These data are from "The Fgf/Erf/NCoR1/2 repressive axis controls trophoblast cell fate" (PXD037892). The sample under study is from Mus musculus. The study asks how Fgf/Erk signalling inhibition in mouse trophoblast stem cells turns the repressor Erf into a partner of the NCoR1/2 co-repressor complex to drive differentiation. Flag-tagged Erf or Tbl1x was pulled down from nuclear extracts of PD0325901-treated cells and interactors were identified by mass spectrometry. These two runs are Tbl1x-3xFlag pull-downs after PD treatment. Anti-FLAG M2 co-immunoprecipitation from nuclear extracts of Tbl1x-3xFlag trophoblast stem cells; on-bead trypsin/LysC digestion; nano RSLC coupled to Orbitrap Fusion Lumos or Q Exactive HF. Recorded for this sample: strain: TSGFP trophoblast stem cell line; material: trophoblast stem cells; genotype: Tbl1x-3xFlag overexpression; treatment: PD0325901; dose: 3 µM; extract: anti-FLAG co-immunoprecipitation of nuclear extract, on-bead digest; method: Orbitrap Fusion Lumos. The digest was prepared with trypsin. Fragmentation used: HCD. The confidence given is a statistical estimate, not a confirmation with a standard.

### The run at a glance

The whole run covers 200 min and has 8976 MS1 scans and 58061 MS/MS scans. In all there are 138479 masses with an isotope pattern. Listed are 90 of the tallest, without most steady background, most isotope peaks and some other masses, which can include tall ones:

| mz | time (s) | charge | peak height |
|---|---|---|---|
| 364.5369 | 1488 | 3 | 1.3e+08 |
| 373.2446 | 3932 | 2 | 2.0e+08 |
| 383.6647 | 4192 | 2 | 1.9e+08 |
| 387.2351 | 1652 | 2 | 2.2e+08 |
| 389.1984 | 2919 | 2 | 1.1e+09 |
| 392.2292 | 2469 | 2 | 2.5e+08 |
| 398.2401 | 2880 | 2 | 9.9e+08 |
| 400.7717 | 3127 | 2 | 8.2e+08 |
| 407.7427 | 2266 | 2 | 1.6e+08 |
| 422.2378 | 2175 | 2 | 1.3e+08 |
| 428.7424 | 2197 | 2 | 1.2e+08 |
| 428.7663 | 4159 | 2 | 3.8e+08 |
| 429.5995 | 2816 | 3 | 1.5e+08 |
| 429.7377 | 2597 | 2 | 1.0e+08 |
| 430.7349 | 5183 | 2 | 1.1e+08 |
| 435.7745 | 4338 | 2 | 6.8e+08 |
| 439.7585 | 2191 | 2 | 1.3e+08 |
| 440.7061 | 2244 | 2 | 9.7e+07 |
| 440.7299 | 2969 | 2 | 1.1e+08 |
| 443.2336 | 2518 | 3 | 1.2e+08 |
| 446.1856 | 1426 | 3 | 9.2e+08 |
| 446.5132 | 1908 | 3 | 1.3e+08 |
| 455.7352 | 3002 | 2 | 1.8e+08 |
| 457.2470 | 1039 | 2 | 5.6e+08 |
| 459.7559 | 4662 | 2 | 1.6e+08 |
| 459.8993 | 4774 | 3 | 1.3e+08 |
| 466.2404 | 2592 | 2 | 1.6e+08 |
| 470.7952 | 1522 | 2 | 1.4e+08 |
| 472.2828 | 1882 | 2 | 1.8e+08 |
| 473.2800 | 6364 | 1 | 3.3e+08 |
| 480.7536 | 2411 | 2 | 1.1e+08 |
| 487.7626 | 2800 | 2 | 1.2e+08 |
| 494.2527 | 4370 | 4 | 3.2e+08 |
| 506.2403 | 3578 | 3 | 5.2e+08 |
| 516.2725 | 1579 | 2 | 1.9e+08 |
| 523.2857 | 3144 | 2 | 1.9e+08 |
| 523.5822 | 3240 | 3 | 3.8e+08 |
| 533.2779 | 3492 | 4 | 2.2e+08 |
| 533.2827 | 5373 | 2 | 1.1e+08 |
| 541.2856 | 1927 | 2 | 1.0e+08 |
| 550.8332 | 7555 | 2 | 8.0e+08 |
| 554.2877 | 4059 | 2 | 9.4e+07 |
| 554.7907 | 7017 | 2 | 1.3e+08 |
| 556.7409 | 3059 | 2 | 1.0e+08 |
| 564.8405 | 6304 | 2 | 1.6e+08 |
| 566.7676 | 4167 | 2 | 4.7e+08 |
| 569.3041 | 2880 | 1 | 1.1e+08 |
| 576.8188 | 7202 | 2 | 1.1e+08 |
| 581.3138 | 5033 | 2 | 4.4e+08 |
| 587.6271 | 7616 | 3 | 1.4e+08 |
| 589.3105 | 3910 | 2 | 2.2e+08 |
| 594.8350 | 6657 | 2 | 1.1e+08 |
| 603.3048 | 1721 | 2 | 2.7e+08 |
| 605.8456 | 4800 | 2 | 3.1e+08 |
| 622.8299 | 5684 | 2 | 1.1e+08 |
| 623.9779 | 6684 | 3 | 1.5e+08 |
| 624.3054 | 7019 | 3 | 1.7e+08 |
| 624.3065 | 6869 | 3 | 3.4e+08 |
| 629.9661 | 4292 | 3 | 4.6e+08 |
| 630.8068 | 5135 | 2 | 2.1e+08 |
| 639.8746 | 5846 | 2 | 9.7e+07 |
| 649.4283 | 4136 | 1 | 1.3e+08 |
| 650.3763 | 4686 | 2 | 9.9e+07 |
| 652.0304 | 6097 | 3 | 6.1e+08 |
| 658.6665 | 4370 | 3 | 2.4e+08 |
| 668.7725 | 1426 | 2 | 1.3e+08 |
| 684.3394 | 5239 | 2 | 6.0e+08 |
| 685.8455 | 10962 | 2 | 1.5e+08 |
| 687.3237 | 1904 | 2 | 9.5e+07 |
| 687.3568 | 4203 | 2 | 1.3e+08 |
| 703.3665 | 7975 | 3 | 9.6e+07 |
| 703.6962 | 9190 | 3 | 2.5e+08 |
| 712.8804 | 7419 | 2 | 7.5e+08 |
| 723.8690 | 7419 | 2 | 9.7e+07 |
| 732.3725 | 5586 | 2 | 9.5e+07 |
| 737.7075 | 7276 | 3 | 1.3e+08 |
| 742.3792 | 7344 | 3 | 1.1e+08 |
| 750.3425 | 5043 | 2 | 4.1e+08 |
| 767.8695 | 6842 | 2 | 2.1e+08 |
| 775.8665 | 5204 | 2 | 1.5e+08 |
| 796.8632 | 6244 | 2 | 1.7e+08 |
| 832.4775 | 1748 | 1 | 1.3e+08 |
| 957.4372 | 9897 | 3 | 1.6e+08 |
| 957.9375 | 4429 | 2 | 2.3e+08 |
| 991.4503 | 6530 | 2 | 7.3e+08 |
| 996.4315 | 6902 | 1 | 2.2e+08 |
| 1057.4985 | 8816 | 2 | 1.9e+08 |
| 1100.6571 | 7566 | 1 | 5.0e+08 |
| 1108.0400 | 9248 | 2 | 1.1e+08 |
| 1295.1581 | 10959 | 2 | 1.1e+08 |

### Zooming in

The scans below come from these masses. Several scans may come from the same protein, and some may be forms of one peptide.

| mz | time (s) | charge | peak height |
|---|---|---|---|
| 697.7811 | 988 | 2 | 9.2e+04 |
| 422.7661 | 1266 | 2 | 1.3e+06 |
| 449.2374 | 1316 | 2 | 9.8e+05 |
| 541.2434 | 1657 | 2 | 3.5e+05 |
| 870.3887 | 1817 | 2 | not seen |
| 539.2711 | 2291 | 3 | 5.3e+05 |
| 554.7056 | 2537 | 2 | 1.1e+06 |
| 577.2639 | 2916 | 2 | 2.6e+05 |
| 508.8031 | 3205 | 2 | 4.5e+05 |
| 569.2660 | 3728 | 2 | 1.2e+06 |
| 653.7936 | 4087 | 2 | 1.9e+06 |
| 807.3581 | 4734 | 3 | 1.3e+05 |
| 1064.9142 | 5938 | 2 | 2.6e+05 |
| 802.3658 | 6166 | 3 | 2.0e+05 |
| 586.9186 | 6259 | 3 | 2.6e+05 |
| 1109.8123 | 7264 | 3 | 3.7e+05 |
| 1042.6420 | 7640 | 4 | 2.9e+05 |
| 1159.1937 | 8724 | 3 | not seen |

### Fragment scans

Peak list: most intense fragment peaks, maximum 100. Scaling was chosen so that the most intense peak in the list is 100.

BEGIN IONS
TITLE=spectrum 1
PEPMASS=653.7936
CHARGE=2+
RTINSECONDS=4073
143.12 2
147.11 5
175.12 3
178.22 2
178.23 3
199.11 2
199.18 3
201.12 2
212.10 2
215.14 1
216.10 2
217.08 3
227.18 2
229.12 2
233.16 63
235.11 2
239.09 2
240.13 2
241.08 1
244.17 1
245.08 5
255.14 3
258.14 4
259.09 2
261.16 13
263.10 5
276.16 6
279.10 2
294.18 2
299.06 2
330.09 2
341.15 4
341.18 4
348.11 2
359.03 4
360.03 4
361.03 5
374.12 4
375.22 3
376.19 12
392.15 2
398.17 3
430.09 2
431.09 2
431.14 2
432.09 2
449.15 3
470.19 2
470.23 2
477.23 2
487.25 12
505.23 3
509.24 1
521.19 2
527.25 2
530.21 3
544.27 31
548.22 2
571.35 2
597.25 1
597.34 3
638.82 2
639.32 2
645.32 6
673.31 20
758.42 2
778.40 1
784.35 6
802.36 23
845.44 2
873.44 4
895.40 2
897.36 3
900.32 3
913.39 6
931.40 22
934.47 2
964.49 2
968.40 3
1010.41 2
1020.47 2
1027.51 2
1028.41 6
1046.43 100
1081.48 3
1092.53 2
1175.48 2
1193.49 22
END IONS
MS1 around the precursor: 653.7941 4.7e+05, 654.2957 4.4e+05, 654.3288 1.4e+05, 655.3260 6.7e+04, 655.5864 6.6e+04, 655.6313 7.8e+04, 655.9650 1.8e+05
Candidate: LFDEEEGPNEK (near certain, 99%)
From: 17S U2 SnRNP complex component HTATSF1 (Htatsf1, Q8BGC0)
Marked peaks: 1046.43 = y9; 233.16 = a2; 544.27 = y5; 802.36 = y7; 1193.49 = y10; 931.40 = y8; 673.31 = y6; 261.16 = b2; 376.19 = b3; 487.25 = y4; 276.16 = y2; 913.39 = y8-H2O; 784.35 = y7-H2O; 1028.41 = y9-H2O; 147.11 = y1; 245.08 = internal DE; 263.10 = internal FD; 341.15 = internal PNE; 258.14 = y2-H2O; 374.12 = internal DEE; 505.23 = b4; 398.17 = internal EGPN; 217.08 = internal DE-CO; 259.09 = internal EE; 235.11 = internal FD-CO; 392.15 = internal FDE; 470.23 = y4-NH3; 521.19 = internal FDEE; 527.25 = y5-NH3; 477.23 = a4; 212.10 = internal PN; 1175.48 = y10-H2O; 241.08 = internal EE-H2O; 597.25 = y10²⁺

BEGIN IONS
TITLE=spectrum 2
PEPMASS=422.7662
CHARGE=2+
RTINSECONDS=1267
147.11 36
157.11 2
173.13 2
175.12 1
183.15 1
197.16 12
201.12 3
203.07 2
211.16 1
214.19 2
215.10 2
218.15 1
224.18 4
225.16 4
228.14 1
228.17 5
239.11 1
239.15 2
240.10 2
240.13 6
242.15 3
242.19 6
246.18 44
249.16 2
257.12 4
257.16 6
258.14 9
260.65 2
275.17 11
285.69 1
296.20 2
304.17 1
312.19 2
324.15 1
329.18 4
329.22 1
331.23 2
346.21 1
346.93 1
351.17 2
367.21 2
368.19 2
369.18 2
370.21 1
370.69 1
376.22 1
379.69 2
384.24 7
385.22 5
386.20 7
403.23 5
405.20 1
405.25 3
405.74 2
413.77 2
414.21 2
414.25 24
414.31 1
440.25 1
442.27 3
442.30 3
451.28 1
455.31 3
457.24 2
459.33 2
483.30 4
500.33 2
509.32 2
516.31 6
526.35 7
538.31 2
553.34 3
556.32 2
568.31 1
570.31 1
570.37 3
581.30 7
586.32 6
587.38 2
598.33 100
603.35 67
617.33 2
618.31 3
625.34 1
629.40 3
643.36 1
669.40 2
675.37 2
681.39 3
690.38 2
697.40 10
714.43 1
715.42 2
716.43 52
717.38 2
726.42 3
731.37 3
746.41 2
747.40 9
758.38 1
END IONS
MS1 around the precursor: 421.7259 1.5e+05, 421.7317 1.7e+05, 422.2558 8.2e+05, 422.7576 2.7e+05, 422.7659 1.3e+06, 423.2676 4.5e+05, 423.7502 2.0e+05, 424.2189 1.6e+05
Candidate: KLSLQQK (near certain, 99%)
From: 17S U2 SnRNP complex component HTATSF1 (Htatsf1, Q8BGC0)
Marked peaks: 603.35 = y5; 716.43 = y6; 147.11 = y1; 414.25 = prec-NH3²⁺; 275.17 = y2; 258.14 = y2-NH3; 386.20 = y3-NH3; 586.32 = y5-NH3; 516.31 = y4; 257.16 = y2-H2O; 242.19 = b2; 403.23 = y3; 385.22 = y3-H2O; 329.18 = internal SLQ; 224.18 = b2-H2O; 225.16 = b2-NH3; 257.12 = internal QQ; 442.30 = b4; 201.12 = internal LS; 570.37 = b5; 442.27 = internal LSLQ; 681.39 = b6-NH3; 242.15 = internal LQ; 553.34 = b5-NH3; 457.24 = internal SLQQ; 413.77 = prec-H2O²⁺; 214.19 = a2; 173.13 = internal LS-CO; 312.19 = b3-NH3; 414.31 = a4; 329.22 = b3; 370.21 = internal LQQ; 285.69 = b5²⁺
Probably co-isolated: RVQVDVK, charge 2, m/z 422.26; its peaks: 246.18 = y2; 384.24 = b3; 483.30 = b4; 598.33 = b5; 697.40 = b6

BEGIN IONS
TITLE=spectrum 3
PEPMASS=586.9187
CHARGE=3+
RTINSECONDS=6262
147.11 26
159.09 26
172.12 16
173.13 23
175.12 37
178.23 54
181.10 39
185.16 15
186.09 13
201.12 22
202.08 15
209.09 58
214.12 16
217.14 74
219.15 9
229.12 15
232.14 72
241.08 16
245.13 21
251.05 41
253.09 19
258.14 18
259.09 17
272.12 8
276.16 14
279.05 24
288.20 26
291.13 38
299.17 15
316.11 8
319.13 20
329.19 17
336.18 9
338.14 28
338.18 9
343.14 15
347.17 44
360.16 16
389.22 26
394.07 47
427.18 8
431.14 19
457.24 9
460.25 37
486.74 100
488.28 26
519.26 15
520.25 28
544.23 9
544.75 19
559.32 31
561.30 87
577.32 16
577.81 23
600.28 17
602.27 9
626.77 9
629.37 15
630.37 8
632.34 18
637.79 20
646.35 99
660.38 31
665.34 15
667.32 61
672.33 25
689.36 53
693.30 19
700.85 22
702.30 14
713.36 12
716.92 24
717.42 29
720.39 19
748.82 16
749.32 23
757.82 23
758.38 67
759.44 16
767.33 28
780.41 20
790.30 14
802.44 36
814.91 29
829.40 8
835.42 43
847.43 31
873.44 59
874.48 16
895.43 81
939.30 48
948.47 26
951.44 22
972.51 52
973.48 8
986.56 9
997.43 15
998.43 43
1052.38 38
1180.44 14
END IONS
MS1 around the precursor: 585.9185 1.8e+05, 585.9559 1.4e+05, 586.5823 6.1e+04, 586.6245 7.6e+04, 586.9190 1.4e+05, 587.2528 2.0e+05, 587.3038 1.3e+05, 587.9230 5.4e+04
Candidate: EPEEADHC(mmts)IQTLDGR (near certain, 99%)
From: 17S U2 SnRNP complex component HTATSF1 (Htatsf1, Q8BGC0)
Marked peaks: 561.30 = y5; 232.14 = y2; 209.09 = b2-H2O; 689.36 = y6; 939.30 = b8-H2O; 347.17 = y3; 1052.38 = b9-H2O; 175.12 = y1; 460.25 = y4; 802.44 = y7; 338.14 = b3-H2O; 672.33 = y6-NH3; 757.82 = y13-H2O²⁺; 951.44 = y8; 637.79 = y11²⁺; 544.75 = y9²⁺; 693.30 = y12-H2O²⁺; 702.30 = y12²⁺; 790.30 = b7-H2O; 1180.44 = b10-H2O; 336.18 = y6-H2O²⁺; 602.27 = y10²⁺; 316.11 = internal EAD; 427.18 = internal PEEA

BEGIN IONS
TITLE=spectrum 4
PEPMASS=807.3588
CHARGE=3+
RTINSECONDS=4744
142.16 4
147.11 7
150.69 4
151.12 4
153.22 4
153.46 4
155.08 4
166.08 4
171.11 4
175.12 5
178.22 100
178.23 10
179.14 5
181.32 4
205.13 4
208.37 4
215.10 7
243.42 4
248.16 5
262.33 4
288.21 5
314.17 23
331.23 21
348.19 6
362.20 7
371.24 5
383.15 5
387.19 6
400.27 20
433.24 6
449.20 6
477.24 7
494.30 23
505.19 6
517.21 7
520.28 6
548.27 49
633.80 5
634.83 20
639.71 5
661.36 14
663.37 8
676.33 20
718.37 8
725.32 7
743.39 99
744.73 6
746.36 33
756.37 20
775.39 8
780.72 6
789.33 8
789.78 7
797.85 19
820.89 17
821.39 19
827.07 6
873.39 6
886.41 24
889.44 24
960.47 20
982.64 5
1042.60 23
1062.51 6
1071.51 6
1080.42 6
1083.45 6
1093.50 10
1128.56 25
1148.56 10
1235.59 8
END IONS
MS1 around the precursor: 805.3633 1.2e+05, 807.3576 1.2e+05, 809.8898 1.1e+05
Candidate: QANYGFSSDGASSSTANVQDANTK (very likely, 90%)
From: 17S U2 SnRNP complex component HTATSF1 (Htatsf1, Q8BGC0)
Marked peaks: 548.27 = y5; 889.44 = y8; 676.33 = y6; 960.47 = y9; 1148.56 = y11; 1235.59 = y12; 775.39 = y7; 147.11 = y1; 517.21 = b5-NH3; 362.20 = y3; 433.24 = y4; 248.16 = y2

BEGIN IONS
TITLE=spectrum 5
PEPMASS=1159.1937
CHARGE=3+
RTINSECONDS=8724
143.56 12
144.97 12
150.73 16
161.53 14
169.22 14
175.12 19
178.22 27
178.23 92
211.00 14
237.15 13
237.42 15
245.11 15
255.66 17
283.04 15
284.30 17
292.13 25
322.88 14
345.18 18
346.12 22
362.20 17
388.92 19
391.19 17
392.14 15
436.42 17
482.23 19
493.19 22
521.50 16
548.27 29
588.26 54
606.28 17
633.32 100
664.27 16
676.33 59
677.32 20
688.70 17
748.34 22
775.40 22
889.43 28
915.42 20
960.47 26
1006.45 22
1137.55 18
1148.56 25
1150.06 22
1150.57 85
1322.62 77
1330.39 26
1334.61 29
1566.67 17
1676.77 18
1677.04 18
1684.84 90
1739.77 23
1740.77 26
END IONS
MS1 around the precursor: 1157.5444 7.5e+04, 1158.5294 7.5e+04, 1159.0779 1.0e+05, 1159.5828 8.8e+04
Candidate: ITEDFIATYQANYGFSSDGASSSTANVQDANTK picked at isotope +2 (very likely, 90%)
From: 17S U2 SnRNP complex component HTATSF1 (Htatsf1, Q8BGC0)
Marked peaks: 1322.62 = y13; 676.33 = y6; 588.26 = b5-H2O; 548.27 = y5; 889.43 = y8; 1740.77 = y18 isotope; 960.47 = y9; 292.13 = internal GFS; 1148.56 = y11; 1739.77 = y18; 493.19 = internal TEDF; 775.40 = y7; 346.12 = internal TED; 345.18 = y3-NH3; 362.20 = y3; 606.28 = b5; 392.14 = internal EDF

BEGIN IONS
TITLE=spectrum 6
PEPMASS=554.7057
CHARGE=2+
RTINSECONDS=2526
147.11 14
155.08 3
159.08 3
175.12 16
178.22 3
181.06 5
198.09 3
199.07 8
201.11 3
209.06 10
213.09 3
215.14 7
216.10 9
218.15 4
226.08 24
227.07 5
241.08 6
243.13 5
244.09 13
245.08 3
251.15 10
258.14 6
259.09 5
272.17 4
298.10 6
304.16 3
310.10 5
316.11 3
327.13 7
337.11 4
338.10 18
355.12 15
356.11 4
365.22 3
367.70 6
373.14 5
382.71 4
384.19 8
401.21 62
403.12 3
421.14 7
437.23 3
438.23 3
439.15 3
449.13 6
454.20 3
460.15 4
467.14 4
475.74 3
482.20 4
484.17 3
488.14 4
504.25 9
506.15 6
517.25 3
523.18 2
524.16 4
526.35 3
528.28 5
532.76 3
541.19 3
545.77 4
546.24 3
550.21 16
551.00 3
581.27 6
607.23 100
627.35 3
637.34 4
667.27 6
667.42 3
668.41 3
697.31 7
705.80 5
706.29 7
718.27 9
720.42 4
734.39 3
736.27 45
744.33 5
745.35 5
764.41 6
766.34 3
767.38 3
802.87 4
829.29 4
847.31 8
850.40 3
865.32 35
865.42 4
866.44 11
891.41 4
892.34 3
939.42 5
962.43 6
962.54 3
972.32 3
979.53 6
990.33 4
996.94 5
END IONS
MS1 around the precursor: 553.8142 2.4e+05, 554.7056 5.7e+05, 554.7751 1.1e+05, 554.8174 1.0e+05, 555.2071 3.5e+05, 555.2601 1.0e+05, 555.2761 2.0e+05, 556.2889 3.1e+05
Candidate: ENEEGC(mmts)PER (near certain, 99%)
From: 17S U2 SnRNP complex component HTATSF1 (Htatsf1, Q8BGC0)
Marked peaks: 607.23 = y5; 401.21 = y3; 736.27 = y6; 865.32 = y7; 226.08 = b2-H2O; 550.21 = y4; 175.12 = y1; 355.12 = b3-H2O; 244.09 = b2; 216.10 = a2; 718.27 = y6-H2O; 847.31 = y7-H2O; 384.19 = y3-NH3; 298.10 = internal EEG-H2O; 241.08 = internal EE-H2O; 227.07 = b2-NH3; 373.14 = b3; 259.09 = internal EE; 356.11 = b3-NH3; 484.17 = b4-H2O; 316.11 = internal EEG; 304.16 = y2; 541.19 = b5-H2O

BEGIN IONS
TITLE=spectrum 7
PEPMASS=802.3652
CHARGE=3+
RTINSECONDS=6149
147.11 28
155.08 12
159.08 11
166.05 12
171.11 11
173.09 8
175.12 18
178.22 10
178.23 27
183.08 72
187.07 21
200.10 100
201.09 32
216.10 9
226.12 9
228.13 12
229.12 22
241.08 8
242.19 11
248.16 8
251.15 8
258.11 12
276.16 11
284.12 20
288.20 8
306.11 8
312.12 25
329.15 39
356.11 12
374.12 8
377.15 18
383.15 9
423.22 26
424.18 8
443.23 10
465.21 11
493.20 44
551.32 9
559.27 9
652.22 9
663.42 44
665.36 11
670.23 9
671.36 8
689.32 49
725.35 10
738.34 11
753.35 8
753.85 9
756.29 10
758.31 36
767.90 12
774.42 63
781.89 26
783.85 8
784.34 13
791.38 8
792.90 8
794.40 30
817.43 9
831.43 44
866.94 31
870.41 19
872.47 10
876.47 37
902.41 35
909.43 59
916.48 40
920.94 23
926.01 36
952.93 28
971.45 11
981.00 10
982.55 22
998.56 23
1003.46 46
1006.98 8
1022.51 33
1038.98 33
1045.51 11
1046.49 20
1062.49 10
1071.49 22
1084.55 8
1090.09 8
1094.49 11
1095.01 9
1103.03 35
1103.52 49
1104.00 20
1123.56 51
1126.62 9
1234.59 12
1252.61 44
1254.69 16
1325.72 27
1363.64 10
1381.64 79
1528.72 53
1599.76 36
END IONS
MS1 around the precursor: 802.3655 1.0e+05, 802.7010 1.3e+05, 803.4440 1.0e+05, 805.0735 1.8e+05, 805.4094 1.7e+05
Candidate: AQEATTGM(ox)AFEETIDENKFEK (near certain, 99%)
From: 17S U2 SnRNP complex component HTATSF1 (Htatsf1, Q8BGC0)
Marked peaks: 200.10 = b2; 1381.64 = y11; 183.08 = b2-NH3; 909.43 = y7; 1528.72 = y12; 1123.56 = y9; 1003.46 = y17²⁺; 1252.61 = y10; 329.15 = b3; 1599.76 = y13; 902.41 = y15²⁺; 1022.51 = y8; 1038.98 = y18²⁺; 201.09 = internal EA; 794.40 = y6; 952.93 = y16²⁺; 147.11 = y1; 423.22 = y3; 312.12 = b3-NH3; 920.94 = y16-CH4SO²⁺; 229.12 = internal ID; 870.41 = y15-CH4SO²⁺; 377.15 = internal TGM(ox)A; 1234.59 = y10-H2O; 258.11 = internal QE; 155.08 = internal AT-H2O; 159.08 = internal TG; 971.45 = y17-CH4SO²⁺; 665.36 = y5; 1094.49 = y19-H2O²⁺; 276.16 = y2; 1363.64 = y11-H2O; 551.32 = y4; 383.15 = b4-NH3; 173.09 = internal AT; 306.11 = internal TGM(ox); 791.38 = y13-H2O²⁺; 1006.98 = y18-CH4SO²⁺
Probably co-isolated: INSQLVAQQVAQQYATPPPPKK, charge 3, m/z 802.78; its peaks: 228.13 = b2; 443.23 = b4; 663.42 = y6; 998.56 = y9; 1126.62 = y10; 1254.69 = y11; 1325.72 = y12

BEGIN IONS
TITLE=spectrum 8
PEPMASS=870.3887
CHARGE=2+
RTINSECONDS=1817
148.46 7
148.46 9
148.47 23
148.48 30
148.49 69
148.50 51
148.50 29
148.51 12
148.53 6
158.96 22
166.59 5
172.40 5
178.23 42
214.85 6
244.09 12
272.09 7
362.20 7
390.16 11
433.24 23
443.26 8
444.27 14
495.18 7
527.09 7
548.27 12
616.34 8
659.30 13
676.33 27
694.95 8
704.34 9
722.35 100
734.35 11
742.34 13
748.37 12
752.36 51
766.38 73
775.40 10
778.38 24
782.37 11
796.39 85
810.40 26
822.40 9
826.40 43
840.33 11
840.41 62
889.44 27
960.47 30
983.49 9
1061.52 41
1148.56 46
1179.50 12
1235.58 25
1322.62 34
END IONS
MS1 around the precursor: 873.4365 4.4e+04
Relative to scan 4, the neutral mass is about 680.29 Da lighter. Recurring here: that scan's y4, y5, y6, y7, y8, y9, y11 and y12.
Candidate: SSDGASSSTANVQDANTK (near certain, 99%)
From: 17S U2 SnRNP complex component HTATSF1 (Htatsf1, Q8BGC0)
Marked peaks: 1148.56 = y11; 1061.52 = y10; 1322.62 = y13; 960.47 = y9; 676.33 = y6; 889.44 = y8; 1235.58 = y12; 433.24 = y4; 659.30 = y6-NH3; 244.09 = internal DGA; 548.27 = y5; 775.40 = y7; 362.20 = y3; 272.09 = b3-H2O

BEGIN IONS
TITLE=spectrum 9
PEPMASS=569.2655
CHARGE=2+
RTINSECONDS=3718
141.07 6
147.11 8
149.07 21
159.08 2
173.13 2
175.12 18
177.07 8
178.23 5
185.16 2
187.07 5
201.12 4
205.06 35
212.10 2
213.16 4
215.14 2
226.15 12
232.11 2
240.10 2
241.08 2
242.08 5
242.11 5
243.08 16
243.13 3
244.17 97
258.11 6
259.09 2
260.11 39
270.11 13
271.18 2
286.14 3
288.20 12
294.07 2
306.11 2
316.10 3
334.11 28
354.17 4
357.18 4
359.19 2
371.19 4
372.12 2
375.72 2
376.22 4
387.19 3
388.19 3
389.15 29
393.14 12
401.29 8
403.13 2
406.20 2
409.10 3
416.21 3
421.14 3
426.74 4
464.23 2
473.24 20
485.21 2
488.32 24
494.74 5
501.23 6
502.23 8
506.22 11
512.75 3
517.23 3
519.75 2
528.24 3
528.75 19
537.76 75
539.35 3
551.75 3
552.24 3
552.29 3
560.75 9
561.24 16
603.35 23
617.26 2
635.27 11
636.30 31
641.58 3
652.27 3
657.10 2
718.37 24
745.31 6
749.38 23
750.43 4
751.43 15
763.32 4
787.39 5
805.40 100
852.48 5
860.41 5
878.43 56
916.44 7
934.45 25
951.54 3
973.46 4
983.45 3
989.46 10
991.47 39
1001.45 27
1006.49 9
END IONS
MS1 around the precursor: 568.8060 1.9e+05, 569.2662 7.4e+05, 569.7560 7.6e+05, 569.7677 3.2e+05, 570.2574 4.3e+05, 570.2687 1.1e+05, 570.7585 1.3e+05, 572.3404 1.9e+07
Candidate: MQELYGGDPK (near certain, 99%)
From: 17S U2 SnRNP complex component HTATSF1 (Htatsf1, Q8BGC0)
Marked peaks: 244.17 = y2; 878.43 = y8; 260.11 = b2; 636.30 = y6; 389.15 = b3; 749.38 = y7; 473.24 = y5; 243.08 = b2-NH3; 270.11 = internal GDP; 226.15 = y2-H2O; 393.14 = internal YGGD; 989.46 = y9-NH3; 1006.49 = y9; 560.75 = prec-NH3²⁺; 502.23 = b4; 147.11 = y1; 494.74 = y9-H2O²⁺; 860.41 = y8-H2O; 371.19 = internal QEL; 388.19 = internal ELY-H2O; 416.21 = y4; 372.12 = b3-NH3; 232.11 = a2; 359.19 = y3; 406.20 = internal ELY; 485.21 = b4-NH3
Probably co-isolated: M(ox)GESDDSILR, charge 2, m/z 569.76; its peaks: 175.12 = y1; 205.06 = b2; 288.20 = y2; 334.11 = b3; 401.29 = y3; 421.14 = b4; 488.32 = y4; 603.35 = y5; 718.37 = y6; 805.40 = y7; 934.45 = y8; 991.47 = y9

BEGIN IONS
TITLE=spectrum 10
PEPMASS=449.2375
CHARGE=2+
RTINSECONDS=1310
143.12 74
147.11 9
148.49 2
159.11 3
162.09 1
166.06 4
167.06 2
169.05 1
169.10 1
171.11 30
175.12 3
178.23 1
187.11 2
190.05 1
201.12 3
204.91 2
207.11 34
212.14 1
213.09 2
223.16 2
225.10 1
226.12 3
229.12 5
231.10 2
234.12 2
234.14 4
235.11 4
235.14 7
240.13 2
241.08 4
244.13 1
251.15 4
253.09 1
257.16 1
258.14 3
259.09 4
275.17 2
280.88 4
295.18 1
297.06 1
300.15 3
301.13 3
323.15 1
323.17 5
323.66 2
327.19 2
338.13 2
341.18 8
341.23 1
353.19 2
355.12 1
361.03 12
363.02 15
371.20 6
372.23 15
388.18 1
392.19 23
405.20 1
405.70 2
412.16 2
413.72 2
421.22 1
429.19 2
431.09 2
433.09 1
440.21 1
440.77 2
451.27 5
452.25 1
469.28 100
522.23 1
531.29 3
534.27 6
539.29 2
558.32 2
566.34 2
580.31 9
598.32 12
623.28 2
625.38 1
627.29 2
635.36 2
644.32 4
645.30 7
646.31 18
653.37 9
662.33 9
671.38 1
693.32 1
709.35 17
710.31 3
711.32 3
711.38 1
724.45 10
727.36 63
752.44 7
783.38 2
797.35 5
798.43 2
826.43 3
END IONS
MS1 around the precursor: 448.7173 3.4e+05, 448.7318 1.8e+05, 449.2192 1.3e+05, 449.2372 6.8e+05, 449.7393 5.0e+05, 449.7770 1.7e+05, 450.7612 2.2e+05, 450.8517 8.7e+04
Candidate: AVEEPPQK (near certain, 99%)
From: 17S U2 SnRNP complex component HTATSF1 (Htatsf1, Q8BGC0)
Marked peaks: 469.28 = y4; 143.12 = a2; 727.36 = y6; 171.11 = b2; 709.35 = y6-H2O; 372.23 = y3; 598.32 = y5; 580.31 = y5-H2O; 147.11 = y1; 235.14 = y4²⁺; 451.27 = y4-H2O; 323.17 = internal PPQ; 229.12 = internal VE; 259.09 = internal EE; 241.08 = internal EE-H2O; 226.12 = internal PQ; 201.12 = internal VE-CO; 300.15 = b3; 826.43 = y7; 258.14 = y2-NH3; 413.72 = y7²⁺; 231.10 = internal EE-CO; 275.17 = y2; 452.25 = y4-NH3; 257.16 = y2-H2O

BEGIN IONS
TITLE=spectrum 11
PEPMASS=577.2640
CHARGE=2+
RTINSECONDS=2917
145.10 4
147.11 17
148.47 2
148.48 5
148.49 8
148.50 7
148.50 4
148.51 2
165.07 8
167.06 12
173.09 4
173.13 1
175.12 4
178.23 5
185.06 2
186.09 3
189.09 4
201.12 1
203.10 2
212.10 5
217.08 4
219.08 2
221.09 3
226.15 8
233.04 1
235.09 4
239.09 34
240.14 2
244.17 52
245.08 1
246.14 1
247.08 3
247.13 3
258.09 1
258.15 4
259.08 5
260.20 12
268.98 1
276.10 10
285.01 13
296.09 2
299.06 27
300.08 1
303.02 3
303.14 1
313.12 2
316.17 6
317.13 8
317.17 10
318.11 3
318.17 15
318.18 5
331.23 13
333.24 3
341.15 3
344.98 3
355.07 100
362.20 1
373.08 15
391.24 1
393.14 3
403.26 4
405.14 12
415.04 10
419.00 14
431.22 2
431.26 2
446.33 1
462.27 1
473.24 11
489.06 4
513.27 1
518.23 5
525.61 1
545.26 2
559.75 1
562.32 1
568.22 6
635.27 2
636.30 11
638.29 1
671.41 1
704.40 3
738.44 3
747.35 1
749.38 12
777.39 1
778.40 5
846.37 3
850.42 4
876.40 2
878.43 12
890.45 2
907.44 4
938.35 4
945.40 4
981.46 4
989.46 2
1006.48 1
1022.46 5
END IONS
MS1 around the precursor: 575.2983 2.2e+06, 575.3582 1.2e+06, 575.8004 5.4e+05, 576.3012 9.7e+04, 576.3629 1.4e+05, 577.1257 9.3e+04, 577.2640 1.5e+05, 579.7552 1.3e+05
Compared with scan 9, this peptide measures about 16.00 Da heavier. Recurring here: that scan's y1, y2, y5, y6, y7, y8 and y9. Moved by the same mass: scan 9's b2 to 276.10, b3 to 405.14, b4 to 518.23.
Candidate: M(ox)QELYGGDPK (near certain, 99%)
From: 17S U2 SnRNP complex component HTATSF1 (Htatsf1, Q8BGC0)
Marked peaks: 244.17 = y2; 147.11 = y1; 749.38 = y7; 405.14 = b3; 878.43 = y8; 473.24 = y5; 636.30 = y6; 276.10 = b2; 226.15 = y2-H2O; 259.08 = b2-NH3; 518.23 = b4; 212.10 = b2-CH4SO; 393.14 = internal YGGD; 341.15 = b3-CH4SO; 846.37 = b8-CH4SO; 545.26 = prec-CH4SO²⁺; 989.46 = y9-NH3; 1006.48 = y9; 258.09 = b2-H2O

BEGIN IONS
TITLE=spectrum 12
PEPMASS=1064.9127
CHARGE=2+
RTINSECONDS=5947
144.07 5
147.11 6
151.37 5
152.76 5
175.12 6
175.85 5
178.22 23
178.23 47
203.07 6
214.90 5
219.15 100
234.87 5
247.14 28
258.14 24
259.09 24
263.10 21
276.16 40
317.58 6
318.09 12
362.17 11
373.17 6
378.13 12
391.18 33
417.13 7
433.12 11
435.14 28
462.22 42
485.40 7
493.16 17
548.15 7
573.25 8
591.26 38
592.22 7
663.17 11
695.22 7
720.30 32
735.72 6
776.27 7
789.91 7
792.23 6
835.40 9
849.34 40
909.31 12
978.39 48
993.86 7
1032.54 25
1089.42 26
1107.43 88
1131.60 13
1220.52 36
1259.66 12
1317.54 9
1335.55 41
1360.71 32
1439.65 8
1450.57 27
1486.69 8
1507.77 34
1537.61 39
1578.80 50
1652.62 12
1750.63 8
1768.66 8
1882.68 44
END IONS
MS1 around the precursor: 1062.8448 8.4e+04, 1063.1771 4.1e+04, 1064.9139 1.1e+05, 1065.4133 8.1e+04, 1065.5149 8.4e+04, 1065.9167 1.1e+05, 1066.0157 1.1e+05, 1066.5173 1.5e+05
Candidate: VFDDDSDDIEEEEEADEK (near certain, 99%)
From: 17S U2 SnRNP complex component HTATSF1 (Htatsf1, Q8BGC0)
Marked peaks: 219.15 = a2; 1107.43 = y9; 978.39 = y8; 1882.68 = y16; 462.22 = y4; 1335.55 = y11; 276.16 = y2; 849.34 = y7; 1537.61 = y13; 591.26 = y5; 1220.52 = y10; 391.18 = y3; 720.30 = y6; 247.14 = b2; 1450.57 = y12; 1089.42 = y9-H2O; 259.09 = internal EE; 258.14 = y2-H2O; 263.10 = internal FD; 493.16 = internal FDDD; 378.13 = internal FDD; 1652.62 = y14; 909.31 = b8; 318.09 = internal DDS; 362.17 = b3; 433.12 = internal DDDS; 1317.54 = y11-H2O; 573.25 = y5-H2O; 1750.63 = y15-NH3; 776.27 = b7-H2O; 592.22 = b5; 147.11 = y1; 373.17 = y3-H2O; 203.07 = internal DS
Probably co-isolated: TC(mmts)TTVAFTQVNSEDKGALAK, charge 2, m/z 1065.52; its peaks: 1032.54 = y10; 1131.60 = y11; 1259.66 = y12; 1360.71 = y13; 1507.77 = y14; 1578.80 = y15

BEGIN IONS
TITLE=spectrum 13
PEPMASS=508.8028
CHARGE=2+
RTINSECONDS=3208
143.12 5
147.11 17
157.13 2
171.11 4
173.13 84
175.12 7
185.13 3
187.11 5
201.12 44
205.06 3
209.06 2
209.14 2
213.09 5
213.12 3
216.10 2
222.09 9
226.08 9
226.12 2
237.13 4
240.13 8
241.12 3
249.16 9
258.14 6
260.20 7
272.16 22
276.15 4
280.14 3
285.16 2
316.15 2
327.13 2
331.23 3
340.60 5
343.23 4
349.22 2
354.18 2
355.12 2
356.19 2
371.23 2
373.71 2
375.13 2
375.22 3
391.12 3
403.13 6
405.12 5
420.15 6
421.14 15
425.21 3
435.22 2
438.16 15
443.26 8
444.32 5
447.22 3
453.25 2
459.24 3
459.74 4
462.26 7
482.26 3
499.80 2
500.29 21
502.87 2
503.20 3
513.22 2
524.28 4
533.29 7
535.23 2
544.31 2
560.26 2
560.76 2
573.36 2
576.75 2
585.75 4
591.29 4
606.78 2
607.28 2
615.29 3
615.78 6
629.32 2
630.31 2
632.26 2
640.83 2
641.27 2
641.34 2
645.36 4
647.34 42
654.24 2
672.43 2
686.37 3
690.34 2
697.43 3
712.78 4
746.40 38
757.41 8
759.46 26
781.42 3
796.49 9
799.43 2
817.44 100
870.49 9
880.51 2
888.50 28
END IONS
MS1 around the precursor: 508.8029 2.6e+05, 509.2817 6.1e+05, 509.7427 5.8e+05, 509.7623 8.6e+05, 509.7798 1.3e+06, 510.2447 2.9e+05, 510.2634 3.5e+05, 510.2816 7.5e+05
Candidate: KESVELALK (near certain, 99%)
From: 17S U2 SnRNP complex component HTATSF1 (Htatsf1, Q8BGC0)
Marked peaks: 888.50 = y8; 759.46 = y7; 500.29 = prec-NH3²⁺; 147.11 = y1; 870.49 = b8; 757.41 = b7; 240.13 = b2-H2O; 260.20 = y2; 258.14 = b2; 444.32 = y4; 331.23 = y3; 686.37 = b6; 241.12 = b2-NH3; 371.23 = y7-H2O²⁺; 573.36 = y5; 499.80 = prec-H2O²⁺; 672.43 = y6

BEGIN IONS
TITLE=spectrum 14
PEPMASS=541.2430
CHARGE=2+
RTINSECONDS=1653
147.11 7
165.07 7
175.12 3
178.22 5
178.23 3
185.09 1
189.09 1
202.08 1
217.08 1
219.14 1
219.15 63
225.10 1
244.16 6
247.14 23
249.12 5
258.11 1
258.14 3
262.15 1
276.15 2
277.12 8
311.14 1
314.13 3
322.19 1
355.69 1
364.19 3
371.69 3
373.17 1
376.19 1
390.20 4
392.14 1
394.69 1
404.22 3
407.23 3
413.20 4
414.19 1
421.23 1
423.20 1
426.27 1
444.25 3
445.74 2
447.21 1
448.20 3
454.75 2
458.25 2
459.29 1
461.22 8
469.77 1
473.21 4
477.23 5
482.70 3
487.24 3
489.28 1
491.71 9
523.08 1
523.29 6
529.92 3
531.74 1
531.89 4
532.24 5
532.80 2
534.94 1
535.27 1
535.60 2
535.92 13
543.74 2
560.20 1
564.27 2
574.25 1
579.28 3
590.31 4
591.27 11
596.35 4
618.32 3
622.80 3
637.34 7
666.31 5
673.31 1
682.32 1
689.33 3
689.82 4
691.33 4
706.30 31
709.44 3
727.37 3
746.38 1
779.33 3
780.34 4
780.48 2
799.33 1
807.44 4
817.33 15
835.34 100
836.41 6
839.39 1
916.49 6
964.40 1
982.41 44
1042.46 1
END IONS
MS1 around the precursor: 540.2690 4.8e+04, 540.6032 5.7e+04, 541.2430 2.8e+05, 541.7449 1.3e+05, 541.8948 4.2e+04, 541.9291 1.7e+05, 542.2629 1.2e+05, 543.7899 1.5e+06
Candidate: VFEDNSNEK (near certain, 99%)
From: 17S U2 SnRNP complex component HTATSF1 (Htatsf1, Q8BGC0)
Marked peaks: 835.34 = y7; 219.15 = a2; 982.41 = y8; 706.30 = y6; 247.14 = b2; 817.33 = y7-H2O; 591.27 = y5; 491.71 = y8²⁺; 277.12 = internal FE; 147.11 = y1; 477.23 = y4; 249.12 = internal FE-CO; 532.24 = prec-H2O²⁺; 390.20 = y3; 258.14 = y2-H2O; 482.70 = y8-H2O²⁺; 276.15 = y2; 392.14 = internal FED; 574.25 = y5-NH3; 202.08 = internal NS; 376.19 = b3; 373.17 = y3-NH3; 964.40 = y8-H2O

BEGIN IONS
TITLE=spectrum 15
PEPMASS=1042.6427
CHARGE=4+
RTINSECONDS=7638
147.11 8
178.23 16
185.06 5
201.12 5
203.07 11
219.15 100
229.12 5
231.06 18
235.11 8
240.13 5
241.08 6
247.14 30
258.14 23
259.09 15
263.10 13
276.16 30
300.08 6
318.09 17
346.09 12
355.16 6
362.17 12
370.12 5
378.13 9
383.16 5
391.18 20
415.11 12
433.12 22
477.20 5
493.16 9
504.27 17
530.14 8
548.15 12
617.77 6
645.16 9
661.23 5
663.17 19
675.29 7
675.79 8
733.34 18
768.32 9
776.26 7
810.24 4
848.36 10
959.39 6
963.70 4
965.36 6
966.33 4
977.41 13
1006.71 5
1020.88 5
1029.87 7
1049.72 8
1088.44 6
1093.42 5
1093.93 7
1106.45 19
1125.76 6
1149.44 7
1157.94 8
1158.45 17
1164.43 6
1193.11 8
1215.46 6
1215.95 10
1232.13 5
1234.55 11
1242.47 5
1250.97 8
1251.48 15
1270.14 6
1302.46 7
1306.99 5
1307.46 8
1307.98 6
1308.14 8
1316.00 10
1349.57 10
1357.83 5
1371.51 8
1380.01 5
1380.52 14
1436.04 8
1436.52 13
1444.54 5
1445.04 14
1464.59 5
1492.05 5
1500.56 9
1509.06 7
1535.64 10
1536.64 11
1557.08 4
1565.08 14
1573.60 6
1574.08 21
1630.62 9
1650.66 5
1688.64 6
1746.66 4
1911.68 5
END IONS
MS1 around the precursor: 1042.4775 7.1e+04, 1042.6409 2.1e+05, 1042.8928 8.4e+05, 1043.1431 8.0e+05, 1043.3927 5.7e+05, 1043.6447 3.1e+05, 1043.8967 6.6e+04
Against scan 12, the neutral mass is about 2038.73 Da heavier. Shared peaks include that scan's b2, b3, y1, y2 and y3.
Candidate: VFDDDSDDIEEEEEADEKEC(mmts)EDADDKEEDNDIDEK (near certain, 99%)
From: 17S U2 SnRNP complex component HTATSF1 (Htatsf1, Q8BGC0)
Marked peaks: 219.15 = a2; 247.14 = b2; 276.16 = y2; 258.14 = y2-H2O; 433.12 = internal DDDS; 391.18 = y3; 1106.45 = y9; 231.06 = internal DD; 733.34 = y6; 318.09 = internal DDS; 504.27 = y4; 1158.45 = y19²⁺ isotope; 259.09 = internal EE; 1251.48 = y21²⁺ isotope; 1380.52 = y23²⁺ isotope; 1565.08 = y26-NH3²⁺; 1445.04 = y24²⁺ isotope; 263.10 = internal FD; 977.41 = y8; 346.09 = internal DDD; 362.17 = b3; 1536.64 = y13 isotope; 1234.55 = y10; 203.07 = internal DS; 1535.64 = y13; 1349.57 = y11; 1215.95 = y20²⁺ isotope; 848.36 = y7; 768.32 = y13²⁺; 1500.56 = y25-NH3²⁺; 378.13 = internal FDD; 493.16 = internal FDDD; 235.11 = internal FD-CO; 147.11 = y1; 1436.04 = y24-NH3²⁺; 1157.94 = y19²⁺; 1371.51 = y23-NH3²⁺; 675.79 = y11²⁺ isotope; 1250.97 = y21²⁺; 1509.06 = y25²⁺; 675.29 = y11²⁺; 1093.93 = y18²⁺ isotope; 1088.44 = y9-H2O; 1573.60 = y26²⁺; 300.08 = internal DDS-H2O; 617.77 = y10²⁺; 959.39 = y8-H2O; 241.08 = internal EE-H2O; 1215.46 = y20²⁺; 1444.54 = y24²⁺; 201.12 = internal DI-CO; 1306.99 = y22-NH3²⁺; 1911.68 = y16-NH3; 1650.66 = y14; 477.20 = b4; 229.12 = internal DI; 185.06 = internal DS-H2O; 1380.01 = y23²⁺; 1242.47 = y21-NH3²⁺; 1464.59 = y12; 1093.42 = y18²⁺

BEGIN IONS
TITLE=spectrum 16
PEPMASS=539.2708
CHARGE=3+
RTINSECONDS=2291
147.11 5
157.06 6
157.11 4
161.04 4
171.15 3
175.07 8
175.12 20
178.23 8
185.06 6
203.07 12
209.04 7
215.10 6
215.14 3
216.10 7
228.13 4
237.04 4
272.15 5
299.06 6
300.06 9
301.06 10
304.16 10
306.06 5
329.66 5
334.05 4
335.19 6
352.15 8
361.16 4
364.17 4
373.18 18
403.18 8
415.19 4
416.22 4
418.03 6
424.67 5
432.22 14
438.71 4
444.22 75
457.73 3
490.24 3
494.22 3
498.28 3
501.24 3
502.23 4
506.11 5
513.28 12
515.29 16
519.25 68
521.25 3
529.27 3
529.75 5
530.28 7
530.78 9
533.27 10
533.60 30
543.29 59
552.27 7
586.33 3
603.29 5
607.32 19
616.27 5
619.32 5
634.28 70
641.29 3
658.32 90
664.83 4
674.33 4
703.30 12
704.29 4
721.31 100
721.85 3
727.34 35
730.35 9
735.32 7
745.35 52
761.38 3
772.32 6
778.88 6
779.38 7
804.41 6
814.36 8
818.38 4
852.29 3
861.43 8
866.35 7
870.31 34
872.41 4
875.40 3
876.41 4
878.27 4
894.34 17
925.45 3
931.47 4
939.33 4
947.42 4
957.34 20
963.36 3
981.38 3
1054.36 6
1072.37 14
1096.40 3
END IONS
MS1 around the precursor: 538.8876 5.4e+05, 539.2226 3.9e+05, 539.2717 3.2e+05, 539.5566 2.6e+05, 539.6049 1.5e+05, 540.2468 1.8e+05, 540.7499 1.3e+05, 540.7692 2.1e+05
Candidate: RMDSIAGSERPGPSR (very likely, 90%)
From: 17S U2 SnRNP complex component HTATSF1 (Htatsf1, Q8BGC0)
Marked peaks: 533.60 = prec-NH3³⁺; 175.12 = y1; 607.32 = y12²⁺; 513.28 = y5; 533.27 = prec-H2O³⁺; 730.35 = y14²⁺; 403.18 = b3; 552.27 = b10²⁺; 335.19 = y6²⁺; 603.29 = b5; 416.22 = y4; 664.83 = y13²⁺; 818.38 = b8; 947.42 = b9; 674.33 = b6; 157.11 = y1-H2O; 925.45 = y9-NH3
Probably co-isolated: RSEAVDSC(mmts)SDSQER, charge 3, m/z 538.89; its peaks: 304.16 = y2; 373.18 = b3; 432.22 = y3; 444.22 = b4; 519.25 = y4; 543.29 = b5; 634.28 = y5; 658.32 = b6; 721.31 = y6; 745.35 = b7; 870.31 = y7; 894.34 = b8; 957.34 = y8; 981.38 = b9; 1072.37 = y9; 1096.40 = b10

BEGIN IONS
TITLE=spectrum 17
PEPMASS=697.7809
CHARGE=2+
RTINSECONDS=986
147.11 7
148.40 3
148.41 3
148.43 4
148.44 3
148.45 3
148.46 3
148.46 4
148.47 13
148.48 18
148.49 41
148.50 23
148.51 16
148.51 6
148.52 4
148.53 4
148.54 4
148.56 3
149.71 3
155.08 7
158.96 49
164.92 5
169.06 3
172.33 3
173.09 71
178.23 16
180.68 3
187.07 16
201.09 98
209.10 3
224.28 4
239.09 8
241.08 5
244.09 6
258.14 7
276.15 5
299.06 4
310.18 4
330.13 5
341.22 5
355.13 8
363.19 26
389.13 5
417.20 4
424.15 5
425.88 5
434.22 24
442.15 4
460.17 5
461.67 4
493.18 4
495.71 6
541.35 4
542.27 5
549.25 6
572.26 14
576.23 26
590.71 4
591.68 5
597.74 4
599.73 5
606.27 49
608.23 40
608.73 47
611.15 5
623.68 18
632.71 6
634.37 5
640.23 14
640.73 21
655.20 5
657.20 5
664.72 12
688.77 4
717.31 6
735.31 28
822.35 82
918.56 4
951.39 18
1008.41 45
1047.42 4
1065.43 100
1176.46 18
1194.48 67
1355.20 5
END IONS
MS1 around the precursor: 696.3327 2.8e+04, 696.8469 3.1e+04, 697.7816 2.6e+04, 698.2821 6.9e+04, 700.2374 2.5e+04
Candidate: AEEGGESEGDASEK (near certain, 99%)
From: 17S U2 SnRNP complex component HTATSF1 (Htatsf1, Q8BGC0)
Marked peaks: 1065.43 = y11; 201.09 = b2; 822.35 = y8; 173.09 = a2; 1194.48 = y12; 606.27 = y6; 1008.41 = y10; 735.31 = y7; 363.19 = y3; 434.22 = y4; 1176.46 = y12-H2O; 951.39 = y9; 187.07 = internal EG; 258.14 = y2-H2O; 147.11 = y1; 717.31 = y7-H2O; 495.71 = y10-H2O²⁺; 244.09 = internal EGG; 549.25 = y5; 330.13 = b3; 276.15 = y2; 389.13 = internal SEGD; 1047.42 = y11-H2O; 597.74 = y12²⁺; 169.06 = internal EG-H2O

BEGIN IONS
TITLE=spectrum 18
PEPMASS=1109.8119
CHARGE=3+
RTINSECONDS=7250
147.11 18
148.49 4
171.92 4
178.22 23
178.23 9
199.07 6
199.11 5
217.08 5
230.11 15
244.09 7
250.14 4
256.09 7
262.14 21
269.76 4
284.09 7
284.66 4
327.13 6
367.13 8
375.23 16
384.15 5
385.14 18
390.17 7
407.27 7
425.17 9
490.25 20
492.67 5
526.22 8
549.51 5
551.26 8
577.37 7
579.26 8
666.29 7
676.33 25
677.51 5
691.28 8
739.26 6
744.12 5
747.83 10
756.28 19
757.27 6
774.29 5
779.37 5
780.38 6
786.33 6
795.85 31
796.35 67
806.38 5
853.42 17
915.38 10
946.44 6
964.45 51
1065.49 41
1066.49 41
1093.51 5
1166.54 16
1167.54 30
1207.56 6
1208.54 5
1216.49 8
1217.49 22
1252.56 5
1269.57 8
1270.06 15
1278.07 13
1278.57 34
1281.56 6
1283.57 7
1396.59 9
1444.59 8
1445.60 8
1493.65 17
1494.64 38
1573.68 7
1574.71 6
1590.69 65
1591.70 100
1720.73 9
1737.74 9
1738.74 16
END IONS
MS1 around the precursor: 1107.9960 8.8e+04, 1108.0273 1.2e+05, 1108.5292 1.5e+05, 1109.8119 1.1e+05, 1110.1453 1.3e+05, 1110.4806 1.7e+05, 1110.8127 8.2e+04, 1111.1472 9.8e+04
Candidate: EGDTQNEPSGEAHSLGQPPDDTPYEWDLDK (very likely, 90%)
From: 17S U2 SnRNP complex component HTATSF1 (Htatsf1, Q8BGC0)
Marked peaks: 1591.70 = y13 isotope; 1590.69 = y13; 1066.49 = y8 isotope; 1065.49 = y8; 795.85 = y13²⁺; 676.33 = y5; 262.14 = y2; 490.25 = y4; 756.28 = b7-H2O; 147.11 = y1; 385.14 = b4-H2O; 1493.65 = y12; 375.23 = y3; 1738.74 = b17 isotope; 1166.54 = y9; 425.17 = internal PPDD; 1396.59 = y11; 1737.74 = b17; 579.26 = internal PSGEAH; 691.28 = internal PYEWD; 526.22 = internal PPDDT; 1573.68 = y13-NH3; 284.09 = b3-H2O; 390.17 = internal PYE; 757.27 = b7-NH3; 1281.56 = y10; 774.29 = b7

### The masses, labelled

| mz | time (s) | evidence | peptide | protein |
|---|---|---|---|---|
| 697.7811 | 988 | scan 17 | AEEGGESEGDASEK | Htatsf1 |
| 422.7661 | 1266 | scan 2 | KLSLQQK | Htatsf1 |
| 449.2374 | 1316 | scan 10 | AVEEPPQK | Htatsf1 |
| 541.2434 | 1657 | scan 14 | VFEDNSNEK | Htatsf1 |
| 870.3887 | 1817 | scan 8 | SSDGASSSTANVQDANTK | Htatsf1 |
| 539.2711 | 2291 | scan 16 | RMDSIAGSERPGPSR | Htatsf1 |
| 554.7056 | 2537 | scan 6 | ENEEGC(mmts)PER | Htatsf1 |
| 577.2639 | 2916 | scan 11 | M(ox)QELYGGDPK | Htatsf1 |
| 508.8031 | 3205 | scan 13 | KESVELALK | Htatsf1 |
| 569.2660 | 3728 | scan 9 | MQELYGGDPK | Htatsf1 |
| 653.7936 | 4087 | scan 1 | LFDEEEGPNEK | Htatsf1 |
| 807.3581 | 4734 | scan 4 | QANYGFSSDGASSSTANVQDANTK | Htatsf1 |
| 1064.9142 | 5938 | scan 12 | VFDDDSDDIEEEEEADEK | Htatsf1 |
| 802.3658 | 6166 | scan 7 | AQEATTGM(ox)AFEETIDENKFEK | Htatsf1 |
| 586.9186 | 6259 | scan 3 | EPEEADHC(mmts)IQTLDGR | Htatsf1 |
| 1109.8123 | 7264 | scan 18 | EGDTQNEPSGEAHSLGQPPDDTPYEWDLDK | Htatsf1 |
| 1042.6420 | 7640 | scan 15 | VFDDDSDDIEEEEEADEKEC(mmts)EDADDKEEDNDIDEK | Htatsf1 |
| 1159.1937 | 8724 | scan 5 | ITEDFIATYQANYGFSSDGASSSTANVQDANTK picked at isotope +2 | Htatsf1 |

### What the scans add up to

- Scans 1, 2, 3, 4, 5, 6, 7, 8, 9, 10, 11, 12, 13, 14, 15, 16, 17 and 18: 17 peptides of 17S U2 SnRNP complex component HTATSF1 (Htatsf1, Q8BGC0). These scans cover residues 18-57, 64-104, 192-200, 240-246, 322-336, 385-399, 414-448, 472-480, 640-674 and 700-719 of its 757 residues.